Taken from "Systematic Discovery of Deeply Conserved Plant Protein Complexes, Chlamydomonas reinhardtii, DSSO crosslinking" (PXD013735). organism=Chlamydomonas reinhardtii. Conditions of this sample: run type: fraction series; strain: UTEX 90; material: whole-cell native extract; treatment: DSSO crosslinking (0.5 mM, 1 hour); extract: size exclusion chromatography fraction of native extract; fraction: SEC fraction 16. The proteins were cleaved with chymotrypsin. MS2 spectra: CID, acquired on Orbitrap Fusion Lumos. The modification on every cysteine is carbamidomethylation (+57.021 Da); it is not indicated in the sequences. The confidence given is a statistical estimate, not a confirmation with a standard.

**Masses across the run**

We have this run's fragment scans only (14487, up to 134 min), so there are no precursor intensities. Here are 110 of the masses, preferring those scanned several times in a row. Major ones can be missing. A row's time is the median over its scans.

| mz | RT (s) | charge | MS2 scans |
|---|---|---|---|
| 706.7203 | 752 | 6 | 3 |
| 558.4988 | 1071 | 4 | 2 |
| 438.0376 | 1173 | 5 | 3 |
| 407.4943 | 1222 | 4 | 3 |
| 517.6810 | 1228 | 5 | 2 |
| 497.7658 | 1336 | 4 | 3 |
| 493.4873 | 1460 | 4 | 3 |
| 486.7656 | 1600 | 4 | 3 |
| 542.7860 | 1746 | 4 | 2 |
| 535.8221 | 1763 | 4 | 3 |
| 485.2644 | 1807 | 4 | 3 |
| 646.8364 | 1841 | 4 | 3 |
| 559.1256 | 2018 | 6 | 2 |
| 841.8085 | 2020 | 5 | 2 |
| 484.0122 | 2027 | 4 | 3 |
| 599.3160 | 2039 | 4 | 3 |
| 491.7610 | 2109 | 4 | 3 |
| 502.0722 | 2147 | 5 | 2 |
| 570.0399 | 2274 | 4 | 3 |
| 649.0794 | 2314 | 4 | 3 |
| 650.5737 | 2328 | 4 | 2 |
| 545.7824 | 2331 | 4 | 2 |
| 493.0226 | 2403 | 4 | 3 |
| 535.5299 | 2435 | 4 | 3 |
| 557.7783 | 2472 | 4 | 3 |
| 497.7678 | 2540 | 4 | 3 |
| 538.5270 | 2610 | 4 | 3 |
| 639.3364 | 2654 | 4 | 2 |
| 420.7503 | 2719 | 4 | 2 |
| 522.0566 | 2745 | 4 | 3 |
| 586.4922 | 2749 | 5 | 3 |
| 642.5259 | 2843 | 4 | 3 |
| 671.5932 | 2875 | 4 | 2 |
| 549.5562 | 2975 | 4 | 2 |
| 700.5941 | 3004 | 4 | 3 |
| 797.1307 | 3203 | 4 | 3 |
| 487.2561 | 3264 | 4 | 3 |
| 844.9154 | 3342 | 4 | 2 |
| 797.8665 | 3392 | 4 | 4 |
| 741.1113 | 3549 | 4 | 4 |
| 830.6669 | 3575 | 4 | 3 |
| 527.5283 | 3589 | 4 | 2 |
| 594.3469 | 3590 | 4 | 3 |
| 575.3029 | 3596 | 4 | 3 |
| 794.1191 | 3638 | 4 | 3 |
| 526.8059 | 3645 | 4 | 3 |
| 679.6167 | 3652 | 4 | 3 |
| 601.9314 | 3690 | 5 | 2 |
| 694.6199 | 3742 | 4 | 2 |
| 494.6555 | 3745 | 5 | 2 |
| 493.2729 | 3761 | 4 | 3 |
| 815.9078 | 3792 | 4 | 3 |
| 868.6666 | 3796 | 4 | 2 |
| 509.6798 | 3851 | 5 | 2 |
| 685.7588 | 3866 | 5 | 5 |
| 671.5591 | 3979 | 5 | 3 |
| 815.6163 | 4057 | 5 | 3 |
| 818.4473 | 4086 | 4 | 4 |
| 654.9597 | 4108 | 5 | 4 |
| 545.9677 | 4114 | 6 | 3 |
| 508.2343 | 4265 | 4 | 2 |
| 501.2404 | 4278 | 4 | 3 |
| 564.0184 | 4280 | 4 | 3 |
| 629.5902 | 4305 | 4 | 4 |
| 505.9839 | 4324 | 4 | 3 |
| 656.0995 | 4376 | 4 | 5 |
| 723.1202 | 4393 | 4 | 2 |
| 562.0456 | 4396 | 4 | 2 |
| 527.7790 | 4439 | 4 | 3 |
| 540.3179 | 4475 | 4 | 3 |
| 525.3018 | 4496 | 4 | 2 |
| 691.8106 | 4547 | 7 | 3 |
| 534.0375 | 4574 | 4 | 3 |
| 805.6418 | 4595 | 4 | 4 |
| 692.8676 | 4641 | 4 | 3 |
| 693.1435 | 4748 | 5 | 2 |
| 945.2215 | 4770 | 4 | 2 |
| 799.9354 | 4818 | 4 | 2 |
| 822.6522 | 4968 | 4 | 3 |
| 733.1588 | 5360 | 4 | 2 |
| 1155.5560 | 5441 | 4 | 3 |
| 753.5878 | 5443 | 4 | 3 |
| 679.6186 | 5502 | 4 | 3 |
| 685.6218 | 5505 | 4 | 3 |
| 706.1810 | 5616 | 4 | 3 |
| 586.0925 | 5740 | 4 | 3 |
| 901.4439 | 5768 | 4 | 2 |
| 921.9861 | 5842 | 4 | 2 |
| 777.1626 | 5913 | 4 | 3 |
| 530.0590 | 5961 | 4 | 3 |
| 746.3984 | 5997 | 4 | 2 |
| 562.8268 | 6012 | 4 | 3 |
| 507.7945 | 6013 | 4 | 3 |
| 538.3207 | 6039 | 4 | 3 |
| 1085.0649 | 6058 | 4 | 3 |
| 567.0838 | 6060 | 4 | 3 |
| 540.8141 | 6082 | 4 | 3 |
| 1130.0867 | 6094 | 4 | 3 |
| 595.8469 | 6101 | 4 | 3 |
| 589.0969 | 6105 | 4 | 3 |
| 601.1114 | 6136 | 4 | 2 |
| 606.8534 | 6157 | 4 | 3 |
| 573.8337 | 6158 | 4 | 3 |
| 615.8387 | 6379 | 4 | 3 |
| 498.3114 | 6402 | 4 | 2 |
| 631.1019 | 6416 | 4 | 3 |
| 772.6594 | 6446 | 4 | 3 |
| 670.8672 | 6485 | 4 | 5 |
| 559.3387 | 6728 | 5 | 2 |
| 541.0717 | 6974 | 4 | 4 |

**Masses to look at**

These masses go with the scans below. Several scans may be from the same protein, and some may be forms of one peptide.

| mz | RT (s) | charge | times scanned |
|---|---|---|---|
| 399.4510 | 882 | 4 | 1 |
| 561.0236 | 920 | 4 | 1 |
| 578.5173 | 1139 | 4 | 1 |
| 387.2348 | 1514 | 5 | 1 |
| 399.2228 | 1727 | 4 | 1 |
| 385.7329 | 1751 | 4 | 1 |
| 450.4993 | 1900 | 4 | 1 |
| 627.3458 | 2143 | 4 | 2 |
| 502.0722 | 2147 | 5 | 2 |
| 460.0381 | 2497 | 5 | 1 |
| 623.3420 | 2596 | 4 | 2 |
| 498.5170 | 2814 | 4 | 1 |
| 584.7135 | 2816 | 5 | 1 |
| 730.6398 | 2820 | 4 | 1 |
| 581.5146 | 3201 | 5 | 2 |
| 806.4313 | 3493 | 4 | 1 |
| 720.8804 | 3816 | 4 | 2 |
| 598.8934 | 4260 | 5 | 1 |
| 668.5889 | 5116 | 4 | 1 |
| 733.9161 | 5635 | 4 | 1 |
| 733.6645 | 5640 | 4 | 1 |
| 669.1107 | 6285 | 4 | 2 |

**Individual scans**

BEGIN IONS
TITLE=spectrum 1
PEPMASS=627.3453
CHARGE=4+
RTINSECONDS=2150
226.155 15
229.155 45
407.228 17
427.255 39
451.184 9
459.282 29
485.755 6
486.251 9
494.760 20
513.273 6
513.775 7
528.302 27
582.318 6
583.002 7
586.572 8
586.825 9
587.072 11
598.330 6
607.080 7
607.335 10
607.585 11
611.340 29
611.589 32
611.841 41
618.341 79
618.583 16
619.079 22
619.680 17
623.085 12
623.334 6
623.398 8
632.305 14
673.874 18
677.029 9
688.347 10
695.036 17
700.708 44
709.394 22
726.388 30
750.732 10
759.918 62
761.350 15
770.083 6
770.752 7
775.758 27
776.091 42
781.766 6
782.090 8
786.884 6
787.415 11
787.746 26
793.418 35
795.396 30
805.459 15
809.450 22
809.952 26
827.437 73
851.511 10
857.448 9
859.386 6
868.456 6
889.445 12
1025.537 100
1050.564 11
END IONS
Peak annotations: y3 at 407.228; y8++ at 459.282; y12++ at 673.874; y13++ at 709.394; y14++ at 759.918; y15++ at 809.450; y20+++ at 750.732; y21+++ at 793.418; b5 at 632.305; b6 at 761.350; b7 at 889.445; b8++ at 494.760; b12++ at 688.347; b14++ at 795.396; b18+++ at 677.029; b19++ at 1050.564; b19+++ at 700.708; b21+++ at 775.758; b8-H2O++ at 485.755; b8-NH3++ at 486.251; b14-NH3++ at 786.884; parent-CH4SO++++ at 611.340; parent-NH3++++ at 623.085; parent-CH4SO++++ iso1 at 611.589; parent-CH4SO++++ iso2 at 611.841; parent-NH3++++ iso1 at 623.334; b21+++ iso1 at 776.091; y15++ iso1 at 809.952
Suggested sequence: KQVM[Oxidation]EEKVTATNVDIARVAPKY 90%

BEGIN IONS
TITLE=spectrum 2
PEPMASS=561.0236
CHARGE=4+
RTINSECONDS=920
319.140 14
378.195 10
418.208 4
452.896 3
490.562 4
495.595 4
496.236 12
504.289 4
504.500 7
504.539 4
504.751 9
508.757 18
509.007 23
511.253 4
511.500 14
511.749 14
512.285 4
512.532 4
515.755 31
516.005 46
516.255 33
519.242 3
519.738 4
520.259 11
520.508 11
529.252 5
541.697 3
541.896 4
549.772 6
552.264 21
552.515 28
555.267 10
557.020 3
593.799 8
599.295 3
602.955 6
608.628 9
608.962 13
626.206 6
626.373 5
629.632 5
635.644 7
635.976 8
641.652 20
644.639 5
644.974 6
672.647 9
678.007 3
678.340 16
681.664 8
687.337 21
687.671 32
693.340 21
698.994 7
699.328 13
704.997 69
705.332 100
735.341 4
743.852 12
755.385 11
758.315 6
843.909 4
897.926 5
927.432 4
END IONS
Peak annotations: y2 at 319.140; y3 at 418.208; y4 at 555.267; y6 at 755.385; y6++ at 378.195; y8 at 927.432; y12++ at 678.340; y16+++ at 629.632; y17+++ at 672.647; y18+++ at 704.997; b6 at 758.315; b10++ at 593.799; b13++ at 743.852; b13+++ at 496.236; b15++ at 843.909; b16+++ at 608.628; b17+++ at 641.652; b18+++ at 687.337; y9-H2O++ at 519.242; y9-NH3++ at 519.738; b13-NH3++ at 735.341; b16+++ iso1 at 608.962; b18+++ iso1 at 687.671; y18+++ iso1 at 705.332
Suggested sequence: KPENCEKTAKQGDTVHVHY 99%

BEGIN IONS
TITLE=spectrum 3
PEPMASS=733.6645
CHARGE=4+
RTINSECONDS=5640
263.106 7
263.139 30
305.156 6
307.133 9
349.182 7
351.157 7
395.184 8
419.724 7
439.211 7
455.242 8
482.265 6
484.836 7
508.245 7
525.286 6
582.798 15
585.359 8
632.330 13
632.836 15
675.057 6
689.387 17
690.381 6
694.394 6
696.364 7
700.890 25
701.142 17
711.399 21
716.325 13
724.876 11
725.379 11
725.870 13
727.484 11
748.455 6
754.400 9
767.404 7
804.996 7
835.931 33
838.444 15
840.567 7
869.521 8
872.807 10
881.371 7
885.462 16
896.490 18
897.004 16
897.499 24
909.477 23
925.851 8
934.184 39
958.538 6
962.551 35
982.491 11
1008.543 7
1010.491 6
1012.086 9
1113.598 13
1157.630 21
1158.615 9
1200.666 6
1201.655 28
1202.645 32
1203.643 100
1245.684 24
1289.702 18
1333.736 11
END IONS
Peak annotations: y7 at 727.484; y8 at 840.567; y9++ at 484.836; y14++ at 748.455; y15++ at 804.996; y16++ at 869.521; y18++ at 962.551; y19++ at 1012.086; y19+++ at 675.057; y27+++ at 925.851; b6 at 696.364; b7 at 767.404; b8 at 838.444; b8++ at 419.724; b9 at 909.477; b9++ at 455.242; b10 at 1008.543; b19++ at 982.491; b25+++ at 872.807; b26+++ at 896.490; b27+++ at 934.184
Suggested sequence: RPVVEDAAAVGEELGRAQDKLGRVVALL 99%

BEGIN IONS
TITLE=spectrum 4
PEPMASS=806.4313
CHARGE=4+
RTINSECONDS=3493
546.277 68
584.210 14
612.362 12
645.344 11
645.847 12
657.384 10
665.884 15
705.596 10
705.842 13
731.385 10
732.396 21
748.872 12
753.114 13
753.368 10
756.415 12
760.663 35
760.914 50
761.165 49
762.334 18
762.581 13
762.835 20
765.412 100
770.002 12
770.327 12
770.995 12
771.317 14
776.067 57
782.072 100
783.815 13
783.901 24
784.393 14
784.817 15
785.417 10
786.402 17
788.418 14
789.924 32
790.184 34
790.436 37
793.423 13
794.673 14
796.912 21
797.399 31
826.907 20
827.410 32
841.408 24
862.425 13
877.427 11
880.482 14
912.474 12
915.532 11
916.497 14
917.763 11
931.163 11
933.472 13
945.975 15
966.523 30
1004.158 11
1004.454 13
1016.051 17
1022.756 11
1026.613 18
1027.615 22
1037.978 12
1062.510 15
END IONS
Peak annotations: y11++ at 665.884; y15++ at 880.482; y17++ at 966.523; y18++ at 1016.051; y24+++ at 931.163; b6 at 657.384; b8 at 933.472; b9 at 1062.510; b11++ at 645.344; b13++ at 731.385; b17++ at 945.975; b11++ iso1 at 645.847
Suggested sequence: STLKQVM[Oxidation]EEKVTATNVDIARVAPKYHLY isolated at M+2 90%

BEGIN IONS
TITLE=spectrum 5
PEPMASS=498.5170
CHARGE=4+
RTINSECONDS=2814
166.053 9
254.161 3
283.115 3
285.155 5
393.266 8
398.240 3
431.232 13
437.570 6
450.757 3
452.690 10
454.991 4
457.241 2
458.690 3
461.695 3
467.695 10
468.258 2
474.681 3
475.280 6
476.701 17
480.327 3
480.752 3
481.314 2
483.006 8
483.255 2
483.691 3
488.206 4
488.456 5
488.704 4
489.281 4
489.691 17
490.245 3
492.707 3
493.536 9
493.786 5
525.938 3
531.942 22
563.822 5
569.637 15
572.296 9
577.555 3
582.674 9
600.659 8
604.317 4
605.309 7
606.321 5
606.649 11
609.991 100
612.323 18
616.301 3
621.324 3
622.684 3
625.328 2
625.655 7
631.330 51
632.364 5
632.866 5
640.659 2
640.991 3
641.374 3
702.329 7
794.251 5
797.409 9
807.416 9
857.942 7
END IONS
Peak annotations: y7++ at 450.757; y13++ at 797.409; y13+++ at 531.942; y14+++ at 569.637; y15+++ at 612.323; y16+++ at 631.330; b3 at 285.155; b4 at 398.240; b8++ at 431.232; b6-NH3 at 606.321
Suggested sequence: VGQIPQHTTEQHIRSLF 90%

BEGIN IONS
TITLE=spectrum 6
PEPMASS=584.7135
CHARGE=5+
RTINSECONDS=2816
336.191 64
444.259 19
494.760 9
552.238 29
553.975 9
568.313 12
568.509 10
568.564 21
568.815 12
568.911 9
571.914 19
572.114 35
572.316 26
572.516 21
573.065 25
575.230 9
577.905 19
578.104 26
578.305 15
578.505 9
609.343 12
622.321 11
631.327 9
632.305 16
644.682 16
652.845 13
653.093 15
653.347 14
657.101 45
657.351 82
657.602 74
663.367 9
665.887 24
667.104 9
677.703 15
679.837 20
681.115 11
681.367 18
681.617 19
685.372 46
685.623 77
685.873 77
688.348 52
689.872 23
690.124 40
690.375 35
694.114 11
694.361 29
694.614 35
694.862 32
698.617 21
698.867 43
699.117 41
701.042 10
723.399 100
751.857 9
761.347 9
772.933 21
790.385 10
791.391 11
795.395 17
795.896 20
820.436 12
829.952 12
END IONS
Against scan 1, the neutral mass is about 413.18 Da heavier. Recurring here: scan 1's b5, b6, b8++, b12++ and b14++. Moved by the same mass, divided by the ion's charge: scan 1's y8++ to 665.887 (y11++ here).
Peak annotations: y6 at 820.436; y10++ at 609.343; y11++ at 665.887; y11+++ at 444.259; y12++ at 723.399; y13++ at 772.933; y14++ at 829.952; y17+++ at 644.682; y18+++ at 677.703; b5 at 632.305; b6 at 761.347; b8++ at 494.760; b11++ at 631.327; b12++ at 688.348; b14++ at 795.395; b5-CH4SO at 568.313; b11-H2O++ at 622.321; b12-NH3++ at 679.837; parent-CH4SO^5 at 571.914; parent-CH4SO^5 iso1 at 572.114; parent-CH4SO^5 iso2 at 572.316; parent-CH4SO^5 iso3 at 572.516; b14++ iso1 at 795.896
Suggested sequence: KQVM[Oxidation]EEKVTATNVDIARVAPKYHLY 90%

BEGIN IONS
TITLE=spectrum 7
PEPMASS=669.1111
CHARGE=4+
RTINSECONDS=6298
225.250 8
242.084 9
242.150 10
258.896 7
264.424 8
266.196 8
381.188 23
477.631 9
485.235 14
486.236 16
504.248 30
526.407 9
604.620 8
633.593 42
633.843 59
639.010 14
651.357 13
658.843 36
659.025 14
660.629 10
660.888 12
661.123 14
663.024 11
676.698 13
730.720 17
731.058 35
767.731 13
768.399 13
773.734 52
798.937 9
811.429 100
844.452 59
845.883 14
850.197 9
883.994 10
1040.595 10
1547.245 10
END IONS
Peak annotations: -
Suggested sequence: unknown

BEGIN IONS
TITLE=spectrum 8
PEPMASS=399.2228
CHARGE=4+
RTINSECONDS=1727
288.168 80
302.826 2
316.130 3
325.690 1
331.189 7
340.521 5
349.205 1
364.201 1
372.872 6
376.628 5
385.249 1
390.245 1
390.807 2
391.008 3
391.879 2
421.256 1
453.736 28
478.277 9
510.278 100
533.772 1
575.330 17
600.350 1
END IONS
Peak annotations: y3 at 421.256; y4 at 478.277; y5 at 575.330; y5++ at 288.168; b9++ at 453.736; b9+++ at 302.826; b10++ at 510.278; b10+++ at 340.521; b11+++ at 372.872; b12+++ at 391.879
Suggested sequence: GRRGHAVGDIPGVRF 90%

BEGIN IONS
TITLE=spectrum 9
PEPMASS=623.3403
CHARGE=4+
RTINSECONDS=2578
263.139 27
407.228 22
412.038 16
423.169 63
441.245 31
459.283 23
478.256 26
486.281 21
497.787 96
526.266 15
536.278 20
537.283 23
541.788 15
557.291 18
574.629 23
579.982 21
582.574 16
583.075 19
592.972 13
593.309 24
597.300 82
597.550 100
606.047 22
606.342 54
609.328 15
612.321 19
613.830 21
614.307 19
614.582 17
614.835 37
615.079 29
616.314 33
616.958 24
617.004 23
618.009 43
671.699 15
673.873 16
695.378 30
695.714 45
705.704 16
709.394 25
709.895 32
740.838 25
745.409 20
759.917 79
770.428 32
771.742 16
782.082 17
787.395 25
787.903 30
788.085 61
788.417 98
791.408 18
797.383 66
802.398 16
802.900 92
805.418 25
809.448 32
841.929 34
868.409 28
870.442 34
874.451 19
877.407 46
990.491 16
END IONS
Against scan 1, the neutral mass is about 16.02 Da lighter. Recurring here: that scan's y3, y8++, y12++, y13++, y14++ and y15++. Moved by the same mass, divided by the ion's charge: scan 1's b14++ to 787.395, b18+++ to 671.699, b19+++ to 695.378, b21+++ to 770.428, y20+++ to 745.409.
Peak annotations: y3 at 407.228; y8++ at 459.283; y12++ at 673.873; y13++ at 709.394; y14++ at 759.917; y15++ at 809.448; y20+++ at 745.409; y21+++ at 788.085; b5 at 616.314; b9++ at 537.283; b14++ at 787.395; b18+++ at 671.699; b19+++ at 695.378; b21+++ at 770.428; y11-NH3++ at 614.835; b8-NH3++ at 478.256; b16-H2O++ at 870.442; b19+++ iso1 at 695.714; y13++ iso1 at 709.895; b14++ iso1 at 787.903; y21+++ iso1 at 788.417
Suggested sequence: KQVMEEKVTATNVDIARVAPKY 99%

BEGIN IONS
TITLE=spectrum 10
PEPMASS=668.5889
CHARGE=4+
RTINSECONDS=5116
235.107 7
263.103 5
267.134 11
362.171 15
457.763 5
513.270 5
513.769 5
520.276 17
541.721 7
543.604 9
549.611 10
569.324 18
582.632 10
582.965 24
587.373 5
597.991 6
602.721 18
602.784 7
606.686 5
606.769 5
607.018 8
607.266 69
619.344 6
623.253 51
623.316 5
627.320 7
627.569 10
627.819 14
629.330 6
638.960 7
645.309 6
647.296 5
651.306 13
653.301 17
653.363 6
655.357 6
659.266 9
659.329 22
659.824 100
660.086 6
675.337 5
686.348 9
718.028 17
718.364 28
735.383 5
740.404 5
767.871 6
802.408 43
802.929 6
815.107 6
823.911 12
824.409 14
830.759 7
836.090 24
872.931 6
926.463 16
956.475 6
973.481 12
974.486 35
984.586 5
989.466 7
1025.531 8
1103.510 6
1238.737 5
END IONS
Peak annotations: y2 at 267.134; y5 at 520.276; y8 at 926.463; y9 at 1025.531; y9++ at 513.270; b10++ at 602.784; b11++ at 659.329; b14++ at 823.911; b14+++ at 549.611; b15+++ at 582.632; b18+++ at 718.028; b21+++ at 802.408; b22+++ at 836.090; y9++ iso1 at 513.769; b18+++ iso1 at 718.364; b14++ iso1 at 824.409
Suggested sequence: CGKCRQIGPFLDTLVDKYPGVTF 90%

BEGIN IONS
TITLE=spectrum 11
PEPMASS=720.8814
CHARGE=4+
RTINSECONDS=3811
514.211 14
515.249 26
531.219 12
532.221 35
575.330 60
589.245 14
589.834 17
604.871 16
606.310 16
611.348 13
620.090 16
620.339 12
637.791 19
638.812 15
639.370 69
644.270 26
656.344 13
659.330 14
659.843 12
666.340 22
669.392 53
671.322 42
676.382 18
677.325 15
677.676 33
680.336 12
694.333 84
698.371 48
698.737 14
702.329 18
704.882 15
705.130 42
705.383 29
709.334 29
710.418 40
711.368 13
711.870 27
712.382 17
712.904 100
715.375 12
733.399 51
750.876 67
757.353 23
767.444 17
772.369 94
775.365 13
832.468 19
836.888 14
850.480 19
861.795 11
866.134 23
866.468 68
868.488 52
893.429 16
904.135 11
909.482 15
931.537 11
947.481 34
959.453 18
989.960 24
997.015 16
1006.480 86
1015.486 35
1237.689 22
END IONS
Peak annotations: y13++ at 772.369; y13+++ at 515.249; y14++ at 836.888; y15++ at 893.429; y23+++ at 904.135; b11++ at 604.871; b12++ at 669.392; b23+++ at 866.134; y11-H2O++ at 671.322; b8-NH3 at 868.488; parent-CH4SO++++ at 704.882; parent-CH4SO++++ iso1 at 705.130; parent-CH4SO++++ iso2 at 705.383; b23+++ iso1 at 866.468
Suggested sequence: AVEKRITSPLLEPSSIEKIM[Oxidation]EIDEH 90%

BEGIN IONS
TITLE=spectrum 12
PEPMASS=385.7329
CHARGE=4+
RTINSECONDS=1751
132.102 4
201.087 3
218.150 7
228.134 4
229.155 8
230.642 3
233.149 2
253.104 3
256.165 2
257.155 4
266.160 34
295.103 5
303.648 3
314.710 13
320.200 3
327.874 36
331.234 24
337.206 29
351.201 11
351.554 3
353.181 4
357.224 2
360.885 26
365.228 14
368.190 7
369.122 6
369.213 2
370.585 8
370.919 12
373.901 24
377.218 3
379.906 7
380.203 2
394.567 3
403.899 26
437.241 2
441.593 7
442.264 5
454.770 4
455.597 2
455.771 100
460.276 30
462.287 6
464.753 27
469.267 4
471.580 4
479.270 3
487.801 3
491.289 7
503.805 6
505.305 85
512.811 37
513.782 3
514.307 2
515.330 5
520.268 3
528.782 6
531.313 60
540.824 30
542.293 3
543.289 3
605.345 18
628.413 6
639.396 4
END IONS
Peak annotations: y2 at 218.150; y3 at 331.234; y4 at 460.276; y4++ at 230.642; y5 at 531.313; y5++ at 266.160; b8++ at 455.771; b9++ at 505.305; b9+++ at 337.206; b10++ at 540.824; b10+++ at 360.885; b11++ at 605.345; b11+++ at 403.899; b12+++ at 441.593; y4-H2O at 442.264; y5-H2O++ at 257.155; AE internal at 201.087
Suggested sequence: KKKPLEDAVAELAK 90%

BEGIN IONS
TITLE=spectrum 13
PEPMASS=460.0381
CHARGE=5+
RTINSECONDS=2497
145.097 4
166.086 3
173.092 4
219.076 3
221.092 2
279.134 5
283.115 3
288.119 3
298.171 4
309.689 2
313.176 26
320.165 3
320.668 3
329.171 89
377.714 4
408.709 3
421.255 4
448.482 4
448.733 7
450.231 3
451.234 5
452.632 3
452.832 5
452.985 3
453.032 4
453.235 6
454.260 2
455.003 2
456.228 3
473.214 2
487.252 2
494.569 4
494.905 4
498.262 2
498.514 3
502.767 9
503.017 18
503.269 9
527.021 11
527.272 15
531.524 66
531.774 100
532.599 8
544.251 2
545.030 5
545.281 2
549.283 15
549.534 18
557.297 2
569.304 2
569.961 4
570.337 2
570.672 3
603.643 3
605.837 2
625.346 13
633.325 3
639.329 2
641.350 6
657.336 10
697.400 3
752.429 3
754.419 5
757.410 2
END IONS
Peak annotations: y1 at 166.086; y6++ at 408.709; y11+++ at 456.228; y12+++ at 494.569; y14+++ at 569.961; y15+++ at 603.643; b2 at 173.092; b3 at 288.119; b5 at 487.252; b11++ at 569.304; a2 at 145.097; y12+++ iso1 at 494.905
Suggested sequence: TADAKTLIDHARADTQQHRF isolated at M+1 60%

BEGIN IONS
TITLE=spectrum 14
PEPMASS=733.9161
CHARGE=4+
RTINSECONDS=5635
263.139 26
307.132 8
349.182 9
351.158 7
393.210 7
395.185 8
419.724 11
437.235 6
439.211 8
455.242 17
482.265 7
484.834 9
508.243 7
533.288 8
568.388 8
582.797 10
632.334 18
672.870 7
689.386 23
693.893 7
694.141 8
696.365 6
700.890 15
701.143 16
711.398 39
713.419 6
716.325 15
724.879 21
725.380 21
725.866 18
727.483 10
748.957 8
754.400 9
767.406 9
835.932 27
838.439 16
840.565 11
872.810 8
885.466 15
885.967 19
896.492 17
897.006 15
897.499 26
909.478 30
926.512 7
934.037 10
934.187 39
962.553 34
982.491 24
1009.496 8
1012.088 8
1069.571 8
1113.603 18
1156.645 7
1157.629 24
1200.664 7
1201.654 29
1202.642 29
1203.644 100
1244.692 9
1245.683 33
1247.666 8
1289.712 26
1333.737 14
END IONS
Peak annotations: y7 at 727.483; y8 at 840.565; y9++ at 484.834; y17++ at 934.037; y18++ at 962.553; y19++ at 1012.088; b6 at 696.365; b7 at 767.406; b8 at 838.439; b8++ at 419.724; b9 at 909.478; b9++ at 455.242; b11++ at 533.288; b19++ at 982.491; b25+++ at 872.810; b26+++ at 896.492; b27+++ at 934.187
Suggested sequence: RPVVEDAAAVGEELGRAQDKLGRVVALL isolated at M+1 90%

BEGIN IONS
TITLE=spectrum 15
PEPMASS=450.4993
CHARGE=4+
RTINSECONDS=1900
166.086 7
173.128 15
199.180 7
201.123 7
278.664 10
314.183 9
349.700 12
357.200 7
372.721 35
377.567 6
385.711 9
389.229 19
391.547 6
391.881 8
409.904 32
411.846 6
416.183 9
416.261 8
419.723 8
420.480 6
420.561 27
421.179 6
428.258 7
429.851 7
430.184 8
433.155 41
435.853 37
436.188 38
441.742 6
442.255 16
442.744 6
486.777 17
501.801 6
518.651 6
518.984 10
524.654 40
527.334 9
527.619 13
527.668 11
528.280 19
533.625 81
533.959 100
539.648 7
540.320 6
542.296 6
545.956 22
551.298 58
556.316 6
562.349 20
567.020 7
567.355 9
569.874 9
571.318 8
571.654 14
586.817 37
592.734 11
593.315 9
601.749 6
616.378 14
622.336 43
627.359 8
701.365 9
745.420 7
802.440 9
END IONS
Peak annotations: y6++ at 372.721; y8++ at 486.777; y9++ at 551.298; y10++ at 586.817; y10+++ at 391.547; y11++ at 622.336; y14+++ at 533.625; y15+++ at 571.318; b2 at 201.123; b4 at 428.258; b5 at 556.316; b5++ at 278.664; b6 at 627.359; b6++ at 314.183; b7++ at 349.700; b10++ at 528.280; y9-H2O++ at 542.296; a2 at 173.128; y10+++ iso1 at 391.881; y14+++ iso1 at 533.959; y15+++ iso1 at 571.654
Suggested sequence: SLRAQAAEIDEKRQAL 99%

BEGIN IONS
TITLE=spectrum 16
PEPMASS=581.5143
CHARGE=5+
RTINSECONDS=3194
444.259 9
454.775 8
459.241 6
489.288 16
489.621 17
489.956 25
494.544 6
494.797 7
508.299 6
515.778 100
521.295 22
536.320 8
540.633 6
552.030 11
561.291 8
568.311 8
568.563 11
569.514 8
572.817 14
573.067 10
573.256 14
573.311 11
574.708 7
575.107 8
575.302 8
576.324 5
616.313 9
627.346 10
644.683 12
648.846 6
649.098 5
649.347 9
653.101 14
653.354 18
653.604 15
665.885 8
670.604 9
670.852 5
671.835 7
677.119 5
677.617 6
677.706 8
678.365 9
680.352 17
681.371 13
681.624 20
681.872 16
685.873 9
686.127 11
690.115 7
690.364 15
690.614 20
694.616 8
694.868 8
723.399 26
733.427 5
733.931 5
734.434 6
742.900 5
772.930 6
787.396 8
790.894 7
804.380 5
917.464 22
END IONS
Against scan 6, this peptide measures about 16.00 Da lighter. Shared peaks include that scan's y11++, y11+++, y12++, y13++, y17+++ and y18+++. Moved by the same mass, divided by the ion's charge: that scan's b5 to 616.313, b12++ to 680.352, b14++ to 787.396.
Peak annotations: y11++ at 665.885; y11+++ at 444.259; y12++ at 723.399; y13++ at 772.930; y17+++ at 644.683; y18+++ at 677.706; b5 at 616.313; b12++ at 680.352; b14++ at 787.396; b12-NH3++ at 671.835
Suggested sequence: KQVMEEKVTATNVDIARVAPKYHLY 90%

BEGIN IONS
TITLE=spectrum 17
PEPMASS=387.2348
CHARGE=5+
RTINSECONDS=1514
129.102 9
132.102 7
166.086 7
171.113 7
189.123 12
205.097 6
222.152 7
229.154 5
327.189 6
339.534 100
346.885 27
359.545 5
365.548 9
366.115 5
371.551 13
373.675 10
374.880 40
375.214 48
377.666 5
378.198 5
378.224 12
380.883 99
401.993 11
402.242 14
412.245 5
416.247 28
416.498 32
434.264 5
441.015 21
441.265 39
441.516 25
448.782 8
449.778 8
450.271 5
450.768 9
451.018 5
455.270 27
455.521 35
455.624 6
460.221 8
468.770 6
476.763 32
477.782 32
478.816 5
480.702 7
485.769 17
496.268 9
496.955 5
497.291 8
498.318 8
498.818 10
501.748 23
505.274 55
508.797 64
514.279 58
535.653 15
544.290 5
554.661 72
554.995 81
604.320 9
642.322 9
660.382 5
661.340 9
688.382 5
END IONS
Peak annotations: -
Suggested sequence: unidentified

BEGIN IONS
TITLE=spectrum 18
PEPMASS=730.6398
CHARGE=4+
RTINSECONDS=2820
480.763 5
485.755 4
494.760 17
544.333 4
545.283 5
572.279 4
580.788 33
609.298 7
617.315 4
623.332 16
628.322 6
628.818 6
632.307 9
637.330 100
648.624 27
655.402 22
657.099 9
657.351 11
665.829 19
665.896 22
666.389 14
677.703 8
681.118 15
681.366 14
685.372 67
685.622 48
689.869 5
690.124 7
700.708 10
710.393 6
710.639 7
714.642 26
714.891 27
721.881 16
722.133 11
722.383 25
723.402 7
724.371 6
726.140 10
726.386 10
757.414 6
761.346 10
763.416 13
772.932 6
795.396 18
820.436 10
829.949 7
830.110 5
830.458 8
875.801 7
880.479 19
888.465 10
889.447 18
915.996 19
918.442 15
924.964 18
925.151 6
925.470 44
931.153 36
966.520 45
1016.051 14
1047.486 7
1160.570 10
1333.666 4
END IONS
Same neutral mass as scan 6, at another charge and at about the same time. The peaks in common include that scan's b6, b8++, b14++, y6, y12++, y13++, y14++ and y18+++.
Peak annotations: y6 at 820.436; y12++ at 723.402; y13++ at 772.932; y14++ at 829.949; y15++ at 880.479; y16++ at 915.996; y17++ at 966.520; y18++ at 1016.051; y18+++ at 677.703; y20+++ at 763.416; y23+++ at 888.465; y24+++ at 931.153; b5 at 632.307; b6 at 761.346; b7 at 889.447; b8++ at 494.760; b9++ at 545.283; b14++ at 795.396; b19+++ at 700.708; b22+++ at 830.110; b23+++ at 875.801; y12-NH3++ at 714.891; b8-H2O++ at 485.755; parent-CH4SO++++ at 714.642; parent-H2O++++ at 726.140; parent-NH3++++ at 726.386; y14++ iso1 at 830.458
Suggested sequence: KQVM[Oxidation]EEKVTATNVDIARVAPKYHLY 99%

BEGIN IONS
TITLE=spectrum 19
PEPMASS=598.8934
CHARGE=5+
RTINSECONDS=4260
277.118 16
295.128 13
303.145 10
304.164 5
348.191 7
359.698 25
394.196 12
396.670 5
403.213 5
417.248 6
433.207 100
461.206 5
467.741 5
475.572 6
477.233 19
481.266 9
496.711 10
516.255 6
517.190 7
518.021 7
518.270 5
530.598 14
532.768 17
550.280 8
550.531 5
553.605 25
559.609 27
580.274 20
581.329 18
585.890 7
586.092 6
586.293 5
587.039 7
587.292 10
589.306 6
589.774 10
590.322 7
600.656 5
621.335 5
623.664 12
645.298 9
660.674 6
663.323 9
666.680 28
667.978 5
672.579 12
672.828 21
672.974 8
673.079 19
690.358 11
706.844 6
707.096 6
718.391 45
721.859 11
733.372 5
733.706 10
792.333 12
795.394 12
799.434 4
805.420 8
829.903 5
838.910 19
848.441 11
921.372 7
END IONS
Peak annotations: y2 at 303.145; y4 at 516.255; y5 at 645.298; y6 at 792.333; y6++ at 396.670; y7 at 921.372; y8++ at 496.711; b14++ at 799.434; b17+++ at 623.664; b18+++ at 666.680; b19+++ at 690.358; b20+++ at 733.372; parent-CH4SO^5 at 585.890; parent-CH4SO^5 iso1 at 586.092; parent-CH4SO^5 iso2 at 586.293; b20+++ iso1 at 733.706
Suggested sequence: EAQKRETRAALETLAEAEAEM[Oxidation]ENVHF isolated at M+1 90%

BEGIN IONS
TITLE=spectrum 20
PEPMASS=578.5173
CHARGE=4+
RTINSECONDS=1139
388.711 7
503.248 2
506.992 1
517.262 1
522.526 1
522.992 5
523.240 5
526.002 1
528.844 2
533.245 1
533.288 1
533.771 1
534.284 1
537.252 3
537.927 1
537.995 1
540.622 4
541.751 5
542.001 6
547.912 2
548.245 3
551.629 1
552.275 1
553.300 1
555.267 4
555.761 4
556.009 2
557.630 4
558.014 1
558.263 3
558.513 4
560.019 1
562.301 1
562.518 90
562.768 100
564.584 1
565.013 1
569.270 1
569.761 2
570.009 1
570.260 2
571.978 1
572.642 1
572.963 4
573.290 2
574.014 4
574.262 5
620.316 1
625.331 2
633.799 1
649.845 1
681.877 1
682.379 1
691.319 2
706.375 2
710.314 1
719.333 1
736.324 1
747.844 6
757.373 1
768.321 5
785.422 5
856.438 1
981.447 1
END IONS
Peak annotations: y5 at 533.288; y6 at 620.316; y7++ at 388.711; y10++ at 503.248; y13++ at 633.799; y16++ at 719.333; y17++ at 747.844; y18+++ at 547.912; b12++ at 523.240; b18++ at 768.321; b19+++ at 564.584; parent-CH4SO++++ at 562.518; parent-H2O++++ at 574.014; parent-NH3++++ at 574.262; y18+++ iso1 at 548.245; parent-CH4SO++++ iso1 at 562.768
Suggested sequence: GGRREGGM[Oxidation]GGGGGGFGGDRSGPRGF 90%

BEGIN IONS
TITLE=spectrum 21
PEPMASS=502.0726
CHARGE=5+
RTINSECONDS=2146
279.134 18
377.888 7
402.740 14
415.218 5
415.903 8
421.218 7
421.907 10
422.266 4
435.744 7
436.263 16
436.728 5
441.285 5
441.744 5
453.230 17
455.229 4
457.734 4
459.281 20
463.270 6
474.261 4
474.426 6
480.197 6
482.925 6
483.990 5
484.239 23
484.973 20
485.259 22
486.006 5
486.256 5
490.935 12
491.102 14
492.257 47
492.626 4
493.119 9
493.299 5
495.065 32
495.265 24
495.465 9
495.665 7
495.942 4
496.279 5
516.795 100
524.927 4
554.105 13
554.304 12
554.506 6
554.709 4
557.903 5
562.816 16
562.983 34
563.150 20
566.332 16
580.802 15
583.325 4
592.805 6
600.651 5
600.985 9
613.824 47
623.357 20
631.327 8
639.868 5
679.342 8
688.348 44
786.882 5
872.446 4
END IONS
Relative to scan 6, the neutral mass is about 413.20 Da lighter. The peaks in common include scan 6's b11++ and b12++. Moved by the same mass, divided by the ion's charge: that scan's y10++ to 402.740 (y7++ here), y11++ to 459.281 (y8++ here), y12++ to 516.795 (y9++ here), y13++ to 566.332 (y10++ here).
Peak annotations: y7++ at 402.740; y8++ at 459.281; y9++ at 516.795; y10++ at 566.332; y10+++ at 377.888; y11+++ at 415.903; b10++ at 580.802; b11++ at 631.327; b11+++ at 421.218; b12++ at 688.348; b13+++ at 492.257; b4-H2O at 485.259; b12-H2O++ at 679.342; b14-NH3++ at 786.882; EEKV internal at 486.256
Suggested sequence: KQVM[Oxidation]EEKVTATNVDIARVAPKY 90%

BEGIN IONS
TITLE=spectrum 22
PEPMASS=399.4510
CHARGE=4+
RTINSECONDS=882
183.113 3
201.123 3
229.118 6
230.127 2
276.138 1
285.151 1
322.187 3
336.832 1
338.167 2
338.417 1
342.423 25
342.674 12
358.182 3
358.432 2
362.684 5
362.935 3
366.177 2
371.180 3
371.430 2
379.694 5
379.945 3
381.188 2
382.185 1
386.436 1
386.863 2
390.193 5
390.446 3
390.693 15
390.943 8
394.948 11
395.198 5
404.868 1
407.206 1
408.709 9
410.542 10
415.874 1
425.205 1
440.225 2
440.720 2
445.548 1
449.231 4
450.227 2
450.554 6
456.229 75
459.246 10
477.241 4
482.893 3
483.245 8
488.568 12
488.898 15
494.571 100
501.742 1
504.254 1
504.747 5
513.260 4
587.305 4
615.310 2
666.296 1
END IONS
Peak annotations: y2 at 322.187; y3 at 459.246; y3++ at 230.127; y4 at 587.305; y5++ at 358.182; y6++ at 408.709; y8++ at 501.742; y9+++ at 386.863; y10++ at 615.310; y10+++ at 410.542; y11+++ at 456.229; y11++++ at 342.423; y12+++ at 494.571; y12++++ at 371.180; b2 at 229.118; b3 at 366.177; b7++ at 390.193; b8++ at 440.720; b9++ at 504.747; b9+++ at 336.832; b11+++ at 425.205; b12+++ at 477.241; b7-H2O++ at 381.188; a2 at 201.123; parent-H2O++++ at 394.948; parent-NH3++++ at 395.198; y11++++ iso1 at 342.674; y12++++ iso1 at 371.430
Suggested sequence: IDHARADTQQHRF 99%

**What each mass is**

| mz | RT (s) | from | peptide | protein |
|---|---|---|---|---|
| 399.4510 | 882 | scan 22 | IDHARADTQQHRF | Proteasome subunit alpha type (A8J6K9) |
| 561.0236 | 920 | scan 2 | KPENCEKTAKQGDTVHVHY | peptidylprolyl isomerase (A8J746) |
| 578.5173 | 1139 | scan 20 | GGRREGGM[Oxidation]GGGGGGFGGDRSGPRGF | Eukaryotic translation initiation factor 3 subunit C (A0A2K3DTD5) |
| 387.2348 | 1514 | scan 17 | unlabelled | - |
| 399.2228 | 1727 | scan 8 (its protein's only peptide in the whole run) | GRRGHAVGDIPGVRF | Uncharacterized protein (A8IJQ4) (rests on one peptide) |
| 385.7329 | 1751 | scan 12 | KKKPLEDAVAELAK | thioredoxin-dependent peroxiredoxin (A0A2K3CRX7) |
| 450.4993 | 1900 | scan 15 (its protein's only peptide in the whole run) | SLRAQAAEIDEKRQAL | Uncharacterized protein (A0A2K3E4N7) (rests on one peptide) |
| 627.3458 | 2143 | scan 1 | KQVM[Oxidation]EEKVTATNVDIARVAPKY | Proteasome subunit alpha type (A8J6K9) |
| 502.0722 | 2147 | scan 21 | KQVM[Oxidation]EEKVTATNVDIARVAPKY | Proteasome subunit alpha type (A8J6K9) |
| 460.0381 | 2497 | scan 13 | TADAKTLIDHARADTQQHRF isolated at M+1 (uncertain) | Proteasome subunit alpha type (A8J6K9), if the peptide is right |
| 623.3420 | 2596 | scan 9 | KQVMEEKVTATNVDIARVAPKY | Proteasome subunit alpha type (A8J6K9) |
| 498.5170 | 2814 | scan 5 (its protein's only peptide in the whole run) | VGQIPQHTTEQHIRSLF | RRM domain-containing protein (A0A2K3DXG9) (rests on one peptide) |
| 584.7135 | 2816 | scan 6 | KQVM[Oxidation]EEKVTATNVDIARVAPKYHLY | Proteasome subunit alpha type (A8J6K9) |
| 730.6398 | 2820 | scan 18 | KQVM[Oxidation]EEKVTATNVDIARVAPKYHLY | Proteasome subunit alpha type (A8J6K9) |
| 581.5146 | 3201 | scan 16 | KQVMEEKVTATNVDIARVAPKYHLY | Proteasome subunit alpha type (A8J6K9) |
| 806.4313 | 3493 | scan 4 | STLKQVM[Oxidation]EEKVTATNVDIARVAPKYHLY isolated at M+2 | Proteasome subunit alpha type (A8J6K9) |
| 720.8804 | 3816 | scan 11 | AVEKRITSPLLEPSSIEKIM[Oxidation]EIDEH | Proteasome subunit alpha type (A8J6K9) |
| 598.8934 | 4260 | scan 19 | EAQKRETRAALETLAEAEAEM[Oxidation]ENVHF isolated at M+1 | FAP172 |
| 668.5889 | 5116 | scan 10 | CGKCRQIGPFLDTLVDKYPGVTF | thioredoxin-dependent peroxiredoxin (A0A2K3CRX7) |
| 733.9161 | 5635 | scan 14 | RPVVEDAAAVGEELGRAQDKLGRVVALL isolated at M+1 | FAP172 |
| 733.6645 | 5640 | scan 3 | RPVVEDAAAVGEELGRAQDKLGRVVALL | FAP172 |
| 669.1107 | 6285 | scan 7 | unlabelled | - |

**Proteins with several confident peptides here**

- Scans 1, 4, 6, 9, 11, 16, 18, 21 and 22: 5 peptides of Proteasome subunit alpha type (CHLRE_17g724350v5, A8J6K9). These scans cover residues 49-73, 89-101 and 202-229 of its 241 residues. Scan 13 may belong here too.
- Scans 3, 14 and 19: 2 peptides of Flagellar-associated protein 172 (FAP172, A0A0A1GYE8). These scans cover residues 209-234 and 851-878 of its 904 residues.
- Scans 10 and 12: 2 peptides of thioredoxin-dependent peroxiredoxin (CHLRE_17g743897v5, A0A2K3CRX7). These scans cover residues 310-332 and 374-387 of its 387 residues.